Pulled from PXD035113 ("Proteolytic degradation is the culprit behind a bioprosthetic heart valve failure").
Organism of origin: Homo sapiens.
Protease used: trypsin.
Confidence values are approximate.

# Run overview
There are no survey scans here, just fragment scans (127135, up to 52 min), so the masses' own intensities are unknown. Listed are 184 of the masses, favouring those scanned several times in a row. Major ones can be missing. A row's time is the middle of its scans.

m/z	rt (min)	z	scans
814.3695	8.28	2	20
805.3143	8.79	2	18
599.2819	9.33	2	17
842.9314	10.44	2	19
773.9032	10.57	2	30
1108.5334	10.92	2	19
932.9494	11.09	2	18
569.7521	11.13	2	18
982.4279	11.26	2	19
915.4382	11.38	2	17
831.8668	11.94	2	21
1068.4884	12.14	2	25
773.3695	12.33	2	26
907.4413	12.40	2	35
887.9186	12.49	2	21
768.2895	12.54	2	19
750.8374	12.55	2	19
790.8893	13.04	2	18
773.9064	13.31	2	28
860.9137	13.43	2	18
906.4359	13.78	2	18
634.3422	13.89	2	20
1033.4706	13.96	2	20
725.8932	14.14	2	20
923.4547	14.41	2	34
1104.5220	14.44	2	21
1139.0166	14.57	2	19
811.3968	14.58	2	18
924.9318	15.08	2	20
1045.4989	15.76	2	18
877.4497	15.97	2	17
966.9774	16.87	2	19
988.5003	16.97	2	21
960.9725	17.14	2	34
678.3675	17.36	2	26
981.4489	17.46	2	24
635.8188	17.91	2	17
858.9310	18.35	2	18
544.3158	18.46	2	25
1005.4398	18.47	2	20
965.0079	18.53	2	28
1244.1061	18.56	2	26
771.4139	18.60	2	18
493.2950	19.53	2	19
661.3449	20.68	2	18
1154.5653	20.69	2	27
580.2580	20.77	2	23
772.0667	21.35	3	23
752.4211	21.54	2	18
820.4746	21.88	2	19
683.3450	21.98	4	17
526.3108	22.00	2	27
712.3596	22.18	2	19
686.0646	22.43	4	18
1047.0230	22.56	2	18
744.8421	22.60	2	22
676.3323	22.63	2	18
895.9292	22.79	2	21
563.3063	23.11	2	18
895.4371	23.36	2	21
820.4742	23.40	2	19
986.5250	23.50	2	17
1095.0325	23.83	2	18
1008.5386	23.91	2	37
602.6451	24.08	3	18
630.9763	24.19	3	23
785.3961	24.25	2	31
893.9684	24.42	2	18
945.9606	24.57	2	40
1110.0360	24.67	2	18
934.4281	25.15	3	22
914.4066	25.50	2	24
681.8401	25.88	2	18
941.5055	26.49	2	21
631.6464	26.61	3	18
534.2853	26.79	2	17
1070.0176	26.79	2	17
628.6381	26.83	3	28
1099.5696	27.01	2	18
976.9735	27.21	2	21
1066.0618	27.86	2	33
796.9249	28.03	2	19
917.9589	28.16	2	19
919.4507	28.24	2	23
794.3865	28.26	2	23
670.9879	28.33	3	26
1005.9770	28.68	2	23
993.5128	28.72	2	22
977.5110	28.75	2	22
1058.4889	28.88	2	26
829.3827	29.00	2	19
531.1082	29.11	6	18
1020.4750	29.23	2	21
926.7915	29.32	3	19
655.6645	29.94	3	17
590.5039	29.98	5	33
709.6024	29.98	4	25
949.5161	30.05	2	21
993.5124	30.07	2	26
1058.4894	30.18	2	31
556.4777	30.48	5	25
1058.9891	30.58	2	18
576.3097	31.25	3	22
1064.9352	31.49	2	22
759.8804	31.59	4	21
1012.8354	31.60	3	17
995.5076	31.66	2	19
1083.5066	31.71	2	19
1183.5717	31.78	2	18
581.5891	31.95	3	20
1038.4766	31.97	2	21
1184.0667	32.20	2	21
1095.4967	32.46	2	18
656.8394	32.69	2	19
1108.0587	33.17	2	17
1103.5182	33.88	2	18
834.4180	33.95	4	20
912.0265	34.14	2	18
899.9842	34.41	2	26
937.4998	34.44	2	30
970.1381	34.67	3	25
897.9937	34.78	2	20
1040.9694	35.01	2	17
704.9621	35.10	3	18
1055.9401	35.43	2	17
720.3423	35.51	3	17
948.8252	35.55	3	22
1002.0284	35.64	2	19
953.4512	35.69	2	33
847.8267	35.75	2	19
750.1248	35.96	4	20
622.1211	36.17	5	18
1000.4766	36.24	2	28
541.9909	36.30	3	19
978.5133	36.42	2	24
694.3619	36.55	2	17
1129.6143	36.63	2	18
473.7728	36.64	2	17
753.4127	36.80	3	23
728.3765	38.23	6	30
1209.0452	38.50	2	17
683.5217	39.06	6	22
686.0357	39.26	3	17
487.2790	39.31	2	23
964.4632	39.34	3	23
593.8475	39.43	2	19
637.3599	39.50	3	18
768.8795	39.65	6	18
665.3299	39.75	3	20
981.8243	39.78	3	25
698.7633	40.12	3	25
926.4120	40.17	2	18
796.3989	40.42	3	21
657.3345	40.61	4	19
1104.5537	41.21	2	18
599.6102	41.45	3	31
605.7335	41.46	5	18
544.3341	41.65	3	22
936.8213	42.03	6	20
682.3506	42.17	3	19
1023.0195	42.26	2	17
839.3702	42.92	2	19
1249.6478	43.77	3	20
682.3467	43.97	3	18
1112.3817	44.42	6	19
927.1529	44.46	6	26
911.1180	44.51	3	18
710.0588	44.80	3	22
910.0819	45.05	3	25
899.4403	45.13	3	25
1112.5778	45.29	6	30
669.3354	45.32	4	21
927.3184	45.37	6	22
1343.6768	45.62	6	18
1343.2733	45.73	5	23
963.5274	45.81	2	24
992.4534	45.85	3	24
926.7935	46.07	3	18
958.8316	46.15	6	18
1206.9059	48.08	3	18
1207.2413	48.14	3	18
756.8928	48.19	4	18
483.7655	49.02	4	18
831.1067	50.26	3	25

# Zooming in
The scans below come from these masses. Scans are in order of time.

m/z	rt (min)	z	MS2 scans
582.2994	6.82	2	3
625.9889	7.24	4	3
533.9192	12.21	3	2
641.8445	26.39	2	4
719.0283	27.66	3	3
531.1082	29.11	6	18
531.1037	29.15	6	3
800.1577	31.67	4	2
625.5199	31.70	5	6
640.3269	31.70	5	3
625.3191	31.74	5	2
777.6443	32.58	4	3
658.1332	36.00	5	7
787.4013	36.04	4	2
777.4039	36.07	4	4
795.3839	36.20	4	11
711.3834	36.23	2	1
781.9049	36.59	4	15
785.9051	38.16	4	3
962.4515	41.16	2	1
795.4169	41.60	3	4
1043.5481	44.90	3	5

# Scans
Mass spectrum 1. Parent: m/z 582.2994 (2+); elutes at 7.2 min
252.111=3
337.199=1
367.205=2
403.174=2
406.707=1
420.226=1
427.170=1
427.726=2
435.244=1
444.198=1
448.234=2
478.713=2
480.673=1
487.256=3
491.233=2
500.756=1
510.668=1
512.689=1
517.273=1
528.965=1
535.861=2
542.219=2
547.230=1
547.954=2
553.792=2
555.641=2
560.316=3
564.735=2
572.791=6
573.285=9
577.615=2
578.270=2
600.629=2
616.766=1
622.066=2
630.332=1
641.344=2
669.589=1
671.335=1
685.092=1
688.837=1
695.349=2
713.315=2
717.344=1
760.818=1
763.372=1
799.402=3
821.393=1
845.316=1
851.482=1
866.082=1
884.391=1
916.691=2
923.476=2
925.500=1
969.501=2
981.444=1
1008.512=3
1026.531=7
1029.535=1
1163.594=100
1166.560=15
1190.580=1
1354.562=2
Candidates, best first:
#1 HGGLSPQPSQR (0.90)
Fragment matches:
b3: 252.111
y8-NH3²⁺: 448.234
y4: 487.256
precursor-H2O²⁺: 573.285
y6-NH3: 695.349
y7: 799.402
y9: 969.501
y10-H2O: 1008.512
y10: 1026.531
precursor: 1163.594

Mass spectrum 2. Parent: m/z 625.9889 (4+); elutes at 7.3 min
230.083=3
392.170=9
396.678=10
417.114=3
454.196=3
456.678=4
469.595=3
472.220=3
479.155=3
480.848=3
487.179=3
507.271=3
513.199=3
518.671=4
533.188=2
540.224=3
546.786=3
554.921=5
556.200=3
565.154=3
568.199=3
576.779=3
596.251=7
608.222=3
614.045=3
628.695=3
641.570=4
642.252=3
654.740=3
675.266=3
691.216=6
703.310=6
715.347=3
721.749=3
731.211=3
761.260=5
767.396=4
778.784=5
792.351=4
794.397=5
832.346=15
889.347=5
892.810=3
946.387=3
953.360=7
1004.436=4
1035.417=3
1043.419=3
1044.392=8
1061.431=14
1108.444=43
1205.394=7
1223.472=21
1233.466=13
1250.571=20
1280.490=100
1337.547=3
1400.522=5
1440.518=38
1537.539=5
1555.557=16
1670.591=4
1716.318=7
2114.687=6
Candidates, best first:
#1 KLEC(cam)N(deam)GENDC(cam)GDNSDERDC(cam)GR (0.90)
Fragment matches:
y3: 392.170
y6²⁺: 396.678
y7²⁺: 454.196
y12³⁺: 480.848
b6: 703.310
y6: 792.351
b7: 832.346
y7-H2O: 889.347
b8: 946.387
b9-H2O: 1043.419
b9-NH3: 1044.392
b9: 1061.431
y9: 1108.444
y10: 1223.472
y11: 1280.490
y12: 1440.518
y13-H2O: 1537.539
y13: 1555.557

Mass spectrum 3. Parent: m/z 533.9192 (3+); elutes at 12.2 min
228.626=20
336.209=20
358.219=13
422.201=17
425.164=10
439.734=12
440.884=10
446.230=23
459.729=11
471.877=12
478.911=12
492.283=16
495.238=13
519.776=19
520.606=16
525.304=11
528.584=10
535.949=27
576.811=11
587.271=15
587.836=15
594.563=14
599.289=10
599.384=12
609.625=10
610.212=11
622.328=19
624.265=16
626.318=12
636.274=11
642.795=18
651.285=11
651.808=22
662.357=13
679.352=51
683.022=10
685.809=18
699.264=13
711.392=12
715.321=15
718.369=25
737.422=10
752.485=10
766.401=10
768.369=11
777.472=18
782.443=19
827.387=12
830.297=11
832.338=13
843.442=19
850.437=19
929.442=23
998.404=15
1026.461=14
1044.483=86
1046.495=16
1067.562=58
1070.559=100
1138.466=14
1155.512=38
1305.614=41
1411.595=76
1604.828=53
Candidates, best first:
#1 LGQEQDSYGGKFDR (0.90)
Fragment matches:
y5: 622.328
y11²⁺: 651.285
y6: 679.352
y12²⁺: 715.321
y8: 929.442
y9-H2O: 1026.461
y9: 1044.483
y10-NH3: 1155.512

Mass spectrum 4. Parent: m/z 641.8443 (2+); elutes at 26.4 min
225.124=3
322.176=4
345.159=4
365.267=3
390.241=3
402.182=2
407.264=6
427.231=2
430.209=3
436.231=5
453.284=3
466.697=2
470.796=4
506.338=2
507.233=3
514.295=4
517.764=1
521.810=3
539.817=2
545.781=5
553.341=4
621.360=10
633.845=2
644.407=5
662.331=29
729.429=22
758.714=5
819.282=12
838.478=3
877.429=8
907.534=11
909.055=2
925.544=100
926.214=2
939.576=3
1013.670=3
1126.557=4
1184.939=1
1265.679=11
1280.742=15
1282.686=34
Candidates, best first: none found

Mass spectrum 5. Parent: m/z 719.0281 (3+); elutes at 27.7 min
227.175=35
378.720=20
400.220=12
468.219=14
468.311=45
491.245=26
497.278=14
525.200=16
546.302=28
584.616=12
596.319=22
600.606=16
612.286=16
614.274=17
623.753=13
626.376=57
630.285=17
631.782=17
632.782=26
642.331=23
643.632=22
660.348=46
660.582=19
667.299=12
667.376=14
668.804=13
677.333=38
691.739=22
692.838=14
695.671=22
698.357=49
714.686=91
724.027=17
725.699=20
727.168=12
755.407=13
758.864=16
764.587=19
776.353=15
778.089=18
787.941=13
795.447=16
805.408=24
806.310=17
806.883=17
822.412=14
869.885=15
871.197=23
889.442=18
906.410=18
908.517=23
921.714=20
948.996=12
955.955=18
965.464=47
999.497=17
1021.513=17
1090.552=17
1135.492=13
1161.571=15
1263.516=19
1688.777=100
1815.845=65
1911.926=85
Candidates, best first:
#1 ILLQGTPVAQM(ox)T(-h2o)EDAVDAER (0.10)
#2 ILLQGTPVAQM(ox)TED(-h2o)AVDAER (0.05)
#3 ILLQGTPVAQM(ox)TE(-h2o)DAVDAER (0.05)
#4 ILLQGTPVAQM(ox)TEDAVD(-h2o)AER (0.05)
Fragment matches, taking the likeliest candidate:
b2: 227.175
b4: 468.311
y11²⁺: 631.782
y6-H2O: 642.331
y6: 660.348
y12²⁺: 667.299
y15-H2O²⁺: 806.883
y18-H2O²⁺: 955.955
y19²⁺: 1021.513
y17: 1815.845
y18-NH3: 1911.926

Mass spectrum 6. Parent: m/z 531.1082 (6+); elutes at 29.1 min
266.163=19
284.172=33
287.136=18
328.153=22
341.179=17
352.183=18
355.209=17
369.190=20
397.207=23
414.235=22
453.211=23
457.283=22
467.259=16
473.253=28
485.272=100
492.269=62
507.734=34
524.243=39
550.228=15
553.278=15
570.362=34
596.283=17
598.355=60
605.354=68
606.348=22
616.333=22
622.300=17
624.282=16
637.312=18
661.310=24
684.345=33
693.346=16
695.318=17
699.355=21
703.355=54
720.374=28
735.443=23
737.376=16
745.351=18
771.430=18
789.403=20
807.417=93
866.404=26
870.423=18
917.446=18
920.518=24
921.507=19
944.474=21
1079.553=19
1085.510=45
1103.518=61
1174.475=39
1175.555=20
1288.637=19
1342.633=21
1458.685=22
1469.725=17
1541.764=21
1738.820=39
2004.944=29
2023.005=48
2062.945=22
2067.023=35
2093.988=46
Candidates, best first:
#1 KVADALTNAVAH(cam)VDDMPNALSALSDLHAHK (0.20)
#2 KVADALTNAVAHVDD(cam)MPNALSALSDLHAHK (0.05)
#3 KVADALTNAVAHVD(cam)DMPNALSALSDLHAHK (0.05)
Fragment matches, taking the likeliest candidate:
y2-H2O: 266.163
y2: 284.172
int(TNA): 287.136
y6-NH3²⁺: 352.183
y3: 355.209
b4-NH3: 397.207
b4: 414.235
int(SDLH): 453.211
b5-H2O: 467.259
b5: 485.272
y4: 492.269
a6: 570.362
b6: 598.355
y5: 605.354
b12-NH3²⁺: 616.333
y6-NH3: 703.355
y6: 720.374
b15²⁺: 789.403
y7: 807.417

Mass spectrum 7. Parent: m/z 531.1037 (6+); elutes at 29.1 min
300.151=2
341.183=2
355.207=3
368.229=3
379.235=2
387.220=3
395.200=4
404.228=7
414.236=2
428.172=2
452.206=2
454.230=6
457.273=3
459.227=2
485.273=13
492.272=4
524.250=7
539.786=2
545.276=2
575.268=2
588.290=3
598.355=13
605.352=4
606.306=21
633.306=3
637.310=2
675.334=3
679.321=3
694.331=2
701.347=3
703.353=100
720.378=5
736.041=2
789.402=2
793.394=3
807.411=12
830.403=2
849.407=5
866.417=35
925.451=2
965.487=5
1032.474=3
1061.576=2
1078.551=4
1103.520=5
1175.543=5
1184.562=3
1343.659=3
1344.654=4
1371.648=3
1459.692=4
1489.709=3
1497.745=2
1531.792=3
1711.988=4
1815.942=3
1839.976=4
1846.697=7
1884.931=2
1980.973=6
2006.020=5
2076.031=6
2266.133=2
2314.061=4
Candidates, best first:
#1 KVADALTNAVAH(cam)VDDMPNALSALSDLHAHK (0.15)
#2 KVADALTNAVAHVDDM(cam)PNALSALSDLHAHK (0.05)
#3 KVADALTNAVAHVD(cam)DMPNALSALSDLHAHK (0.05)
#4 KVADALTNAVAHVDD(cam)MPNALSALSDLHAHK (0.05)
Fragment matches, taking the likeliest candidate:
y3: 355.207
y7-H2O²⁺: 395.200
b4: 414.236
b5: 485.273
y4: 492.272
y10²⁺: 539.786
b6: 598.355
y5: 605.352
y6-NH3: 703.353
y6: 720.378
b15²⁺: 789.402
y7: 807.411
y10: 1078.551

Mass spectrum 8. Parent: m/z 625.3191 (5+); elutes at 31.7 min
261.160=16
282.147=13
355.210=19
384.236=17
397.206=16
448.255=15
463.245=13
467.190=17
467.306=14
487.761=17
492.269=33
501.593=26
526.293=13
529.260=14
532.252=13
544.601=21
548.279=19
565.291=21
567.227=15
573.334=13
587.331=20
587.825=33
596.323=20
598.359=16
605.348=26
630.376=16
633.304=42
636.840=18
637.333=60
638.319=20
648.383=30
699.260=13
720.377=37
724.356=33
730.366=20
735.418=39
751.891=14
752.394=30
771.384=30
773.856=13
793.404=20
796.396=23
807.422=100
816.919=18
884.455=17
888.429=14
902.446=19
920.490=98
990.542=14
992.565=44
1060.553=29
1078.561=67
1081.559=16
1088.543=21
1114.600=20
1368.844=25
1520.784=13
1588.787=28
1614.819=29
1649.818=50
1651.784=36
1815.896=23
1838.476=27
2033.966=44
Candidates, best first: unknown

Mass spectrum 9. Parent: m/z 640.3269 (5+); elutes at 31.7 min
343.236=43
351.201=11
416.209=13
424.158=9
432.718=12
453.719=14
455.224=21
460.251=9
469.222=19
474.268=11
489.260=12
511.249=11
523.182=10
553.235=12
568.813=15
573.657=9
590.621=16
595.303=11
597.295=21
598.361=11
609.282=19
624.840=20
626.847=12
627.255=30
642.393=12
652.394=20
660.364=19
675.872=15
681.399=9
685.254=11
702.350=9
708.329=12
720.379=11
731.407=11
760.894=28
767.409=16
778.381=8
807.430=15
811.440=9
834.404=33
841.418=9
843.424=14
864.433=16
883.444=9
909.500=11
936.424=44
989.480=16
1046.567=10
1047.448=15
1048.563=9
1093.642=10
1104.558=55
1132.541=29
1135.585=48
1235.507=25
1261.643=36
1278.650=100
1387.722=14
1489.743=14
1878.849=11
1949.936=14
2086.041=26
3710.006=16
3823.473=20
Candidates, best first:
#1 KVADALTNAVAHVDDM(ox)PNALSALSDLH(cam)AHK (0.10)
#2 KVADALTNAVAHVDDM(ox)PNALSALSDLHAH(cam)K (0.10)
#3 KVADALTNAVAHVDDM(ox)PNALSALSD(cam)LHAHK (0.05)
Fragment matches, taking the likeliest candidate:
y7²⁺: 432.718
y8²⁺: 489.260
b6: 598.361
y11²⁺: 624.840
y12²⁺: 660.364
b7-H2O: 681.399
b15²⁺: 760.894
b16²⁺: 834.404
y7: 864.433
y9: 1048.563
y10: 1135.585
b14-H2O: 1387.722
b19: 1949.936

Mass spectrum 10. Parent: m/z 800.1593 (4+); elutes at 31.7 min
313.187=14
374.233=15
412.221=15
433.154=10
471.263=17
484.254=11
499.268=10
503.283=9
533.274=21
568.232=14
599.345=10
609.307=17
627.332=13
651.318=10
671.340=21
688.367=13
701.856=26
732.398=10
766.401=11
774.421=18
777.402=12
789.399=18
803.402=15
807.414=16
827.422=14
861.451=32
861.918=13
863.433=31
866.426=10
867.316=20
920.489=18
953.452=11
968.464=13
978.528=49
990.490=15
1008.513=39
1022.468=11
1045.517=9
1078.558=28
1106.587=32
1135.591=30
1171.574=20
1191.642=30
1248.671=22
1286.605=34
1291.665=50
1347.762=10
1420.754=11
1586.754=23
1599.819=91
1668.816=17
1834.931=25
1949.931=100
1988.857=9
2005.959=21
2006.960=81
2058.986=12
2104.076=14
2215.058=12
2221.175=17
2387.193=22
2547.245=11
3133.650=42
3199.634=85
Candidates, best first:
#1 (cam)-KVADALTNAVAHVDDM(ox)PNALSALSDLHAHK (0.10)
#2 K(cam)VADALTNAVAHVDDM(ox)PNALSALSDLHAHK (0.05)
#3 KVADALTNAVAH(cam)VDDM(ox)PNALSALSDLHAHK (0.05)
Fragment matches, taking the likeliest candidate:
b4: 471.263
b15²⁺: 789.399
y7: 807.414
y8: 920.489
b18²⁺: 968.464
y10: 1078.558
y11: 1191.642
b12: 1248.671
b13: 1347.762
y18: 1949.931
b19: 2006.960

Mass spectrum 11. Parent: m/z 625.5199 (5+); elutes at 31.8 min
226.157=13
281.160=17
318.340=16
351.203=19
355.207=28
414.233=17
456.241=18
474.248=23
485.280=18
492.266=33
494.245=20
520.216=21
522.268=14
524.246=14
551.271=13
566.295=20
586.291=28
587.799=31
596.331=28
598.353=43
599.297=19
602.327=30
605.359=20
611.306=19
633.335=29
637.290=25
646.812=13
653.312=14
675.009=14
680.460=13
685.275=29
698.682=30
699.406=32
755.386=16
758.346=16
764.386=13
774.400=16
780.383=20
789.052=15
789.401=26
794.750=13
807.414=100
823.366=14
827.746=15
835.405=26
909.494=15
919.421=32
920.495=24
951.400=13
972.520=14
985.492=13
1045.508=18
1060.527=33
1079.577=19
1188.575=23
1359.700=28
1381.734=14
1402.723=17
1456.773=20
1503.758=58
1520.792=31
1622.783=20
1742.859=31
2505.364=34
Candidates, best first:
#1 KVADALTNAVAHVDDM(ox)PN(-nh3)ALSALSDLHAHK (0.25)
#2 KVADALTN(-nh3)AVAHVDDM(ox)PNALSALSDLHAHK (0.05)
Fragment matches, taking the likeliest candidate:
y3: 355.207
b4: 414.233
b5: 485.280
y4: 492.266
b12²⁺: 596.331
b6: 598.353
y5: 605.359
b7: 699.406
y7-H2O: 789.401
y7: 807.414
y8: 920.495
y13: 1359.700
y14: 1456.773
b15-NH3: 1503.758
b15: 1520.792

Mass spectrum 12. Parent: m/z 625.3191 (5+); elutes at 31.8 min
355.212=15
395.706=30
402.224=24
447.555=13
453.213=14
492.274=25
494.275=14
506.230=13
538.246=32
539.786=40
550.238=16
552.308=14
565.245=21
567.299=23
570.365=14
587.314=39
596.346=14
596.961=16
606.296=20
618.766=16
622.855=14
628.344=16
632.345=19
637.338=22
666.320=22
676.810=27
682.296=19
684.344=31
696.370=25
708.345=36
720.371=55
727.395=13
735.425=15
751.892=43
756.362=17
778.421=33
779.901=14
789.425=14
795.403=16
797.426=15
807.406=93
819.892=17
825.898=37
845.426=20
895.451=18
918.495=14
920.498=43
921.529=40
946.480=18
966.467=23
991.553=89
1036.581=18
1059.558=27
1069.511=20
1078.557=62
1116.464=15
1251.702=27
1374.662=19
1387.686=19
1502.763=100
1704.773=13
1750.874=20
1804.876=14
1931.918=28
Candidates, best first:
#1 KVADALT(-h2o)NAVAHVDDM(ox)PNALSALSDLHAHK (0.25)
#2 KVAD(-h2o)ALTNAVAHVDDM(ox)PNALSALSDLHAHK (0.15)
Fragment matches, taking the likeliest candidate:
y3: 355.212
int(SDLH): 453.213
y4: 492.274
y10²⁺: 539.786
b12²⁺: 587.314
b13-NH3²⁺: 628.344
y6: 720.371
b15²⁺: 751.892
b8-NH3: 778.421
y7: 807.406
y8: 920.498
b19²⁺: 966.467
b11: 1036.581
y10: 1078.557
b15: 1502.763
b19: 1931.918

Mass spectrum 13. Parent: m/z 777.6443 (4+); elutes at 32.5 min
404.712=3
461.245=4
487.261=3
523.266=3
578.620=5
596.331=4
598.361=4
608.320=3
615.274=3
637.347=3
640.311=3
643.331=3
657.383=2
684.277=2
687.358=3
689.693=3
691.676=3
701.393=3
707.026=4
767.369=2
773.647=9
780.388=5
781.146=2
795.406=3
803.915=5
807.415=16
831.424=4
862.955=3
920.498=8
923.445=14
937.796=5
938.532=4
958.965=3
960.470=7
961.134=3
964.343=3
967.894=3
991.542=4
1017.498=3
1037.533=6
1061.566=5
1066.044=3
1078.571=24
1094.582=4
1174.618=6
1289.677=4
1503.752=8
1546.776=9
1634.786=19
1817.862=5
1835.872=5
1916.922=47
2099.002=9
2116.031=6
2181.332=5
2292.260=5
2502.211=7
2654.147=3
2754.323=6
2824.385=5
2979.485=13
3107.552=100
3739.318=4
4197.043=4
Candidates, best first:
#1 KVADALTN(-nh3)AVAHVDDMPNALSALSDLHAHK (0.35)
Fragment matches:
y9-H2O²⁺: 487.261
y11²⁺: 596.331
b6: 598.361
b13²⁺: 637.347
y7: 807.415
y8: 920.498
b18²⁺: 923.445
b19²⁺: 958.965
y9: 991.542
y10: 1078.571
b12: 1174.618
b15: 1503.752
b16: 1634.786
y17-NH3: 1817.862
b19: 1916.922
b21-H2O: 2099.002
b28: 2824.385
y29: 2979.485
precursor: 3107.552

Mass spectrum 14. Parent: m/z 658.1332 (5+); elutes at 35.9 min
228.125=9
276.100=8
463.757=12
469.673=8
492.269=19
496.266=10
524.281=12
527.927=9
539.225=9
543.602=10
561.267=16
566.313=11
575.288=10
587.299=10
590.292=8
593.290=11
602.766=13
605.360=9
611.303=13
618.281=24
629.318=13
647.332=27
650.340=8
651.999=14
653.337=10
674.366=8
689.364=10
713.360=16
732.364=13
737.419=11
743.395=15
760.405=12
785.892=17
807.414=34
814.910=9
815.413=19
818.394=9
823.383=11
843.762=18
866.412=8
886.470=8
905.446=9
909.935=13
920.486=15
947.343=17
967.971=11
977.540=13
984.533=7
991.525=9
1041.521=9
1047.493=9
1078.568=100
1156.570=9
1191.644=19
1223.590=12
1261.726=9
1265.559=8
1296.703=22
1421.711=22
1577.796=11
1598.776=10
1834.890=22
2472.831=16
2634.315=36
Candidates, best first:
#1 K(hex)VADALTNAVAHVDDMPNALSALSDLHAHK (0.40)
Fragment matches:
y4: 492.269
y9²⁺: 496.266
y5: 605.360
b5-H2O: 629.318
b5: 647.332
b6-NH3: 743.395
b6: 760.405
y7: 807.414
y8: 920.486
y9: 991.525
y10: 1078.568
y22²⁺: 1156.570
y11: 1191.644
y17: 1834.890

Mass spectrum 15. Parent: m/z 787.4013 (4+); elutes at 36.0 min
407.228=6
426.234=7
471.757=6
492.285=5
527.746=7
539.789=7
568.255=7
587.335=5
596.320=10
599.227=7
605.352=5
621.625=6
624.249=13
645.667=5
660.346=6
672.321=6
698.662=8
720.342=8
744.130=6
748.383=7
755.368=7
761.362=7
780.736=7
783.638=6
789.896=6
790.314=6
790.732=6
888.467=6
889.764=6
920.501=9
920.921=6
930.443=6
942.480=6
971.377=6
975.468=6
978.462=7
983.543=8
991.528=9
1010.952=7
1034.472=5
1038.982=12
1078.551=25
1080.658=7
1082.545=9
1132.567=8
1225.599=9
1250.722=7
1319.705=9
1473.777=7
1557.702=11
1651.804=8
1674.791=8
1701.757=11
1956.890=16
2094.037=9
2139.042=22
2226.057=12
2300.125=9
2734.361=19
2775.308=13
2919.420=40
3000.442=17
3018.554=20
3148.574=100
Candidates, best first:
#1 KVADALTNAVAHVDDMPNALSALSDLHAHK + a sodium ion in place of a proton (+21.982 Da) (site open) (0.40)
Fragment matches:
b8²⁺: 407.228
b10²⁺: 492.285
y10²⁺: 539.789
b12²⁺: 596.320
y5: 605.352
y29⁴⁺: 755.368
b23³⁺: 780.736
y8: 920.501
b19²⁺: 978.462
b10: 983.543
y9: 991.528
y10: 1078.551
y14: 1473.777
b21-NH3: 2139.042
b27-NH3: 2775.308
y28: 2919.420
b29: 3000.442

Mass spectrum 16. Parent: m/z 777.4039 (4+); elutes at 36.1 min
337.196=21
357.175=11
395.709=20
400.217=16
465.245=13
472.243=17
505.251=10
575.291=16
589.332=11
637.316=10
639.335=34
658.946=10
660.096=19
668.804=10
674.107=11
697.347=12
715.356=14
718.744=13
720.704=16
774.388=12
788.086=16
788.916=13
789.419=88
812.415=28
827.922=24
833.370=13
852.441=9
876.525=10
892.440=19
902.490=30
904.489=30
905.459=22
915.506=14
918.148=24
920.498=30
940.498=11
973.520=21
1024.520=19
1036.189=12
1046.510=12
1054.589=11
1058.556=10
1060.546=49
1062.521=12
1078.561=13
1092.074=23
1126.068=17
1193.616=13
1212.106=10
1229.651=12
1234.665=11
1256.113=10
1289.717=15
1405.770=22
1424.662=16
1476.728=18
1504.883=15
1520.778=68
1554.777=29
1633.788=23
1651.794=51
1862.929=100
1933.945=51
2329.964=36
Candidates, best first:
#1 KVADALTNAVAHVDDMPNALSALS(-h2o)DLHAHK (0.15)
#2 KVADALTNAVAHVDDMPNALSALSD(-h2o)LHAHK (0.10)
Fragment matches, taking the likeliest candidate:
y3-H2O: 337.196
int(VADA): 357.175
int(ALTN): 400.217
y8: 902.490
y9: 973.520
b11: 1054.589
y10: 1060.546
y20²⁺: 1062.521
b14: 1405.770
b15: 1520.778
b16-H2O: 1633.788
b16: 1651.794
b18: 1862.929
b19: 1933.945

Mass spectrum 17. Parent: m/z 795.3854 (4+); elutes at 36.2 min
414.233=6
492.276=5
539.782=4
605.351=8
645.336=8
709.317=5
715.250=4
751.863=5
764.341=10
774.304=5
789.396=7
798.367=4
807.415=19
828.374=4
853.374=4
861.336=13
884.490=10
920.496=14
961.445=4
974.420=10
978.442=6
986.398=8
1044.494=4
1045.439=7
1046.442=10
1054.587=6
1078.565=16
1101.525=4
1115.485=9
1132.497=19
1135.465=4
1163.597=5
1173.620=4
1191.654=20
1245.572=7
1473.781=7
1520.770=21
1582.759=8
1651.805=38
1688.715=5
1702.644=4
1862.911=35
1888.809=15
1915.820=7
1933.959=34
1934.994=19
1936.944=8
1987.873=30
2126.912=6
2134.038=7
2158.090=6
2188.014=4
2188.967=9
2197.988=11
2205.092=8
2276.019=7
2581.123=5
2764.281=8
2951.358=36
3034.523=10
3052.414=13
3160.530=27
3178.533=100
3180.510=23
Candidates, best first:
#1 KVADALTNAVAHVDDM(ox)PNALSALSDLHAHK with a calcium ion in place of two protons (+37.947 Da); the site is not settled (0.40)
Fragment matches:
b4: 414.233
y4: 492.276
y10²⁺: 539.782
y5: 605.351
y7-H2O: 789.396
y7: 807.415
b16²⁺: 853.374
b9: 884.490
y8: 920.496
b11: 1054.587
y10: 1078.565
b12-H2O: 1173.620
b12: 1191.654
y14: 1473.781
b16-NH3: 1688.715
y17: 1888.809
b19: 1987.873
b21: 2188.014
y28: 2951.358
precursor: 3178.533

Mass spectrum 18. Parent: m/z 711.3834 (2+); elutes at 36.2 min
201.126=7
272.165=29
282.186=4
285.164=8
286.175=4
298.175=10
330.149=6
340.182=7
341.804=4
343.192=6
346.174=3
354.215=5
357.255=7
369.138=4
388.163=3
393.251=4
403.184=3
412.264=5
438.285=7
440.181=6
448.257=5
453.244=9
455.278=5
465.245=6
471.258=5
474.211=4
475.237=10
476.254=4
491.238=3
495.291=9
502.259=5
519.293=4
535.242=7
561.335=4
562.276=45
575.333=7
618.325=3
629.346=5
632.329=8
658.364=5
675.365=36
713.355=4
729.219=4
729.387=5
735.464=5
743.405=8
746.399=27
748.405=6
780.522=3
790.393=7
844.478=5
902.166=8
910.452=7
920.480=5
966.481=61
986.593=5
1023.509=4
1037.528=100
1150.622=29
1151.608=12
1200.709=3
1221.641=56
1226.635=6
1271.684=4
Candidates, best first:
#1 TVAIAGYALAQMGR (0.99)
Fragment matches:
b2: 201.126
b3: 272.165
y4-NH3: 474.211
y9-NH3²⁺: 475.237
y4: 491.238
b6-H2O: 495.291
y5: 562.276
b7-H2O: 658.364
y6: 675.365
b8-H2O: 729.387
y7: 746.399
y9: 966.481
y10: 1037.528
y11: 1150.622
y12: 1221.641

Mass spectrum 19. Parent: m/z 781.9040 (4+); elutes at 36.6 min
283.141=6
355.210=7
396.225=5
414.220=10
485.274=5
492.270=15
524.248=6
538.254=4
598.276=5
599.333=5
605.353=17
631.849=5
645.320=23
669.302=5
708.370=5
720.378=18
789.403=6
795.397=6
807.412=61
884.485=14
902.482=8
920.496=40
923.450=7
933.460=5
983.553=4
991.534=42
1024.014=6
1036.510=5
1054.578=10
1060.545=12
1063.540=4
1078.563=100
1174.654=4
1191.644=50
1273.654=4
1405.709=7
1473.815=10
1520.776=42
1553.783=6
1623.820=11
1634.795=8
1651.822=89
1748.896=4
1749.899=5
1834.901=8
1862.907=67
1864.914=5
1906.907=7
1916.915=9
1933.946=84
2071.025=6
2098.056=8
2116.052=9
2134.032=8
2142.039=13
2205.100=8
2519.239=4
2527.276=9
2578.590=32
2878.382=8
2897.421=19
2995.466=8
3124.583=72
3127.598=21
Candidates, best first:
#1 KVADALTNAVAHVDDMPNALSALSDLHAHK (0.99)
Fragment matches:
int(PNA): 283.141
y3: 355.210
b4-H2O: 396.225
b5: 485.274
y4: 492.270
y5: 605.353
y12²⁺: 631.849
b19³⁺: 645.320
y6: 720.378
y7-H2O: 789.403
y7: 807.412
b9: 884.485
y8-H2O: 902.482
y8: 920.496
b18-NH3²⁺: 923.450
b10: 983.553
y9: 991.534
b20²⁺: 1024.014
b11: 1054.578
y10-H2O: 1060.545
y10: 1078.563
b12: 1191.644
b15: 1520.776
a16: 1623.820
b16-NH3: 1634.795
b16: 1651.822
y17: 1834.901
b18: 1862.907
b19-NH3: 1916.915
b19: 1933.946
y19: 2071.025
b21-H2O: 2116.052
b21: 2134.032
y20: 2142.039
b22: 2205.100
y24: 2527.276
y28: 2897.421
precursor: 3124.583

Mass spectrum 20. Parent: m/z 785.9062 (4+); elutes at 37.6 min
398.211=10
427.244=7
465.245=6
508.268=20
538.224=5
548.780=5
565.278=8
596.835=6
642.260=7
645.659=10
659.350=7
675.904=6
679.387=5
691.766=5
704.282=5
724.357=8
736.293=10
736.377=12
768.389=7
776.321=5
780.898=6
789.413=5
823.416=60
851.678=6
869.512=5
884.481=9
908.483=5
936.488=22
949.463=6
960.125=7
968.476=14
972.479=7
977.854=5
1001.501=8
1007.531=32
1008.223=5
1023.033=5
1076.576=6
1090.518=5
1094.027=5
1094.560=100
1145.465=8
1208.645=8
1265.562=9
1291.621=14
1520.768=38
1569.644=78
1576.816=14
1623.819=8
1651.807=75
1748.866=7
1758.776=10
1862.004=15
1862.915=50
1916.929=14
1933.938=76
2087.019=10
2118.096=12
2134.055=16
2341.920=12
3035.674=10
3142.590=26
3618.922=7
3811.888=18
Candidates, best first:
#1 KVADALTNAVAHVDDMPNALSALSDLH(ox)AHK (0.20)
#2 KVADALTNAVAHVDDMPNALSALSDLHAH(ox)K (0.20)
Fragment matches, taking the likeliest candidate:
y4: 508.268
y6: 736.377
y7: 823.416
b9: 884.481
y8: 936.488
y9: 1007.531
b22-H2O²⁺: 1094.027
y10: 1094.560
b15: 1520.768
a16: 1623.819
b16: 1651.807
b17: 1748.866
b18: 1862.915
b19-NH3: 1916.929
b19: 1933.938
y19: 2087.019
b21: 2134.055

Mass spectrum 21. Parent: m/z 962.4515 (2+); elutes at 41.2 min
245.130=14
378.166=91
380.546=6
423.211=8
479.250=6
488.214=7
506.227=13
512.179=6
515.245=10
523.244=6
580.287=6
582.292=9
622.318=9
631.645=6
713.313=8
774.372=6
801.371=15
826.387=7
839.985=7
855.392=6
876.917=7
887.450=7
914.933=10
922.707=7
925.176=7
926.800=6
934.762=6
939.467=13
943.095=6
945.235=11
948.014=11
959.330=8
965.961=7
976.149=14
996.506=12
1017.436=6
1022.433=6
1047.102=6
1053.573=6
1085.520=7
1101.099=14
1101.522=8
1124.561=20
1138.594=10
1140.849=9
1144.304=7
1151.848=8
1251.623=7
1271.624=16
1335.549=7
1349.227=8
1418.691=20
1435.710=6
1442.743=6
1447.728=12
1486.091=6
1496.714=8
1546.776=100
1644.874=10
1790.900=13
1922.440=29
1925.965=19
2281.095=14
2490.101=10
Candidates, best first:
#1 MSAQTHGLLGQFFQPFD (0.90)
Fragment matches:
int(PF): 245.130
y3: 378.166
y4-H2O: 488.214
y4: 506.227
b7: 713.313
b8: 826.387
b9: 939.467
b10: 996.506
b11: 1124.561
y11-NH3: 1251.623
b12: 1271.624
b13: 1418.691
b14: 1546.776
b16: 1790.900

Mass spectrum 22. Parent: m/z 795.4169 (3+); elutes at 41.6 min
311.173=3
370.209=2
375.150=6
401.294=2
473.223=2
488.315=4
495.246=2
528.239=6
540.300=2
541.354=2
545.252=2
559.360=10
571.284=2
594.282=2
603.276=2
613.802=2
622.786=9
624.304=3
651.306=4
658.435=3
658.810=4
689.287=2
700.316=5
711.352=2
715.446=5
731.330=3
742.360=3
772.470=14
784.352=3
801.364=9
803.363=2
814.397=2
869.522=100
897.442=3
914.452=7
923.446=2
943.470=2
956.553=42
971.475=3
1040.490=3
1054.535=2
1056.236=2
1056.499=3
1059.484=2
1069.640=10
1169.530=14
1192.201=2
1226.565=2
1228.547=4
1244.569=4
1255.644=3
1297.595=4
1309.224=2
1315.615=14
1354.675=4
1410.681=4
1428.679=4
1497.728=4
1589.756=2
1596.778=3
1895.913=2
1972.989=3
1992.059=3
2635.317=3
Candidates, best first:
#1 TASDPLDTLGSEGALSPGGVASLLR (0.99)
Fragment matches:
int(PGGV): 311.173
b4: 375.150
y3: 401.294
y4: 488.315
y5-H2O: 541.354
y5: 559.360
y6: 658.435
b7: 700.316
y7: 715.446
y8: 772.470
b8: 801.364
y9: 869.522
b9: 914.452
a10: 943.470
y10: 956.553
b10: 971.475
b11-H2O: 1040.490
y22-NH3²⁺: 1054.535
y11: 1069.640
b12-H2O: 1169.530
b13-H2O: 1226.565
b13: 1244.569
b14-H2O: 1297.595
b14: 1315.615
b15-H2O: 1410.681
b15: 1428.679
b16-H2O: 1497.728
y21-H2O: 1992.059

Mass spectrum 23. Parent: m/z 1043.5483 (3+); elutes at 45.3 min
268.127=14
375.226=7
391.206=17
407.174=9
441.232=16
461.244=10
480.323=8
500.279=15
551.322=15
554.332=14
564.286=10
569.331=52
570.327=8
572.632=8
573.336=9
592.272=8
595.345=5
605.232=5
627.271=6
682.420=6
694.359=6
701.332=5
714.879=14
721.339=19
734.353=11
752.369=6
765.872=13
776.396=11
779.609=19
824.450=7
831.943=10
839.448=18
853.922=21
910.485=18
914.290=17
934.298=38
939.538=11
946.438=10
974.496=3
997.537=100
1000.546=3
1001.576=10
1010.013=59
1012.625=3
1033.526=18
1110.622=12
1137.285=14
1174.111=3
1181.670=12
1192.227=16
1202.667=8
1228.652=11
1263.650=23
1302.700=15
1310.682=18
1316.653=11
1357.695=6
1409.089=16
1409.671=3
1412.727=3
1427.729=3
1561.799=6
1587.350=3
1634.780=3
Candidates, best first:
#1 AVLTIDEKGTEAAGAMFLEAIPMSIPPEVK (0.90)
Fragment matches:
y3: 375.226
int(GAMF): 407.174
int(FLEA): 461.244
b5-H2O: 480.323
y5-H2O: 551.322
y5: 569.331
b6-H2O: 595.345
y6: 682.420
b9-NH3: 910.485
b19²⁺: 974.496
y9: 997.537
b20²⁺: 1010.013
y10: 1110.622
y11: 1181.670
b12: 1228.652
y12: 1310.682
b15: 1427.729

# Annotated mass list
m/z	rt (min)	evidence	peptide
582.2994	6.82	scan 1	HGGLSPQPSQR
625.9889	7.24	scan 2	KLEC(cam)N(deam)GENDC(cam)GDNSDERDC(cam)GR
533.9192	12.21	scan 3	LGQEQDSYGGKFDR
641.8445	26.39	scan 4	unassigned
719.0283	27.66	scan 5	ILLQGTPVAQM(ox)T(-h2o)EDAVDAER (only a guess)
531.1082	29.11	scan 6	KVADALTNAVAH(cam)VDDMPNALSALSDLHAHK (only a guess)
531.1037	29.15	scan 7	KVADALTNAVAH(cam)VDDMPNALSALSDLHAHK (only a guess)
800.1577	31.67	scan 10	(cam)-KVADALTNAVAHVDDM(ox)PNALSALSDLHAHK (only a guess)
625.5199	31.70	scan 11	KVADALTNAVAHVDDM(ox)PN(-nh3)ALSALSDLHAHK (only a guess)
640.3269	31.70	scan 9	KVADALTNAVAHVDDM(ox)PNALSALSDLH(cam)AHK (only a guess)
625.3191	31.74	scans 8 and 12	KVADALT(-h2o)NAVAHVDDM(ox)PNALSALSDLHAHK (only a guess)
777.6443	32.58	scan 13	KVADALTN(-nh3)AVAHVDDMPNALSALSDLHAHK (only a guess)
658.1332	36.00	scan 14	K(hex)VADALTNAVAHVDDMPNALSALSDLHAHK (only a guess)
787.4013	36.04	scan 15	KVADALTNAVAHVDDMPNALSALSDLHAHK plus a sodium ion in place of a proton (+21.982 Da), site not determined (only a guess)
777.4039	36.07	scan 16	KVADALTNAVAHVDDMPNALSALS(-h2o)DLHAHK (only a guess)
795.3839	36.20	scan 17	KVADALTNAVAHVDDM(ox)PNALSALSDLHAHK, carrying a calcium ion in place of two protons (+37.947 Da) at an undetermined site (only a guess)
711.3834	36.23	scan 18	TVAIAGYALAQMGR
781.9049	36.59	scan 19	KVADALTNAVAHVDDMPNALSALSDLHAHK
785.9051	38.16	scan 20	KVADALTNAVAHVDDMPNALSALSDLH(ox)AHK (only a guess)
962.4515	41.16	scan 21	MSAQTHGLLGQFFQPFD
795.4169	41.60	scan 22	TASDPLDTLGSEGALSPGGVASLLR
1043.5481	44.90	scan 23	AVLTIDEKGTEAAGAMFLEAIPMSIPPEVK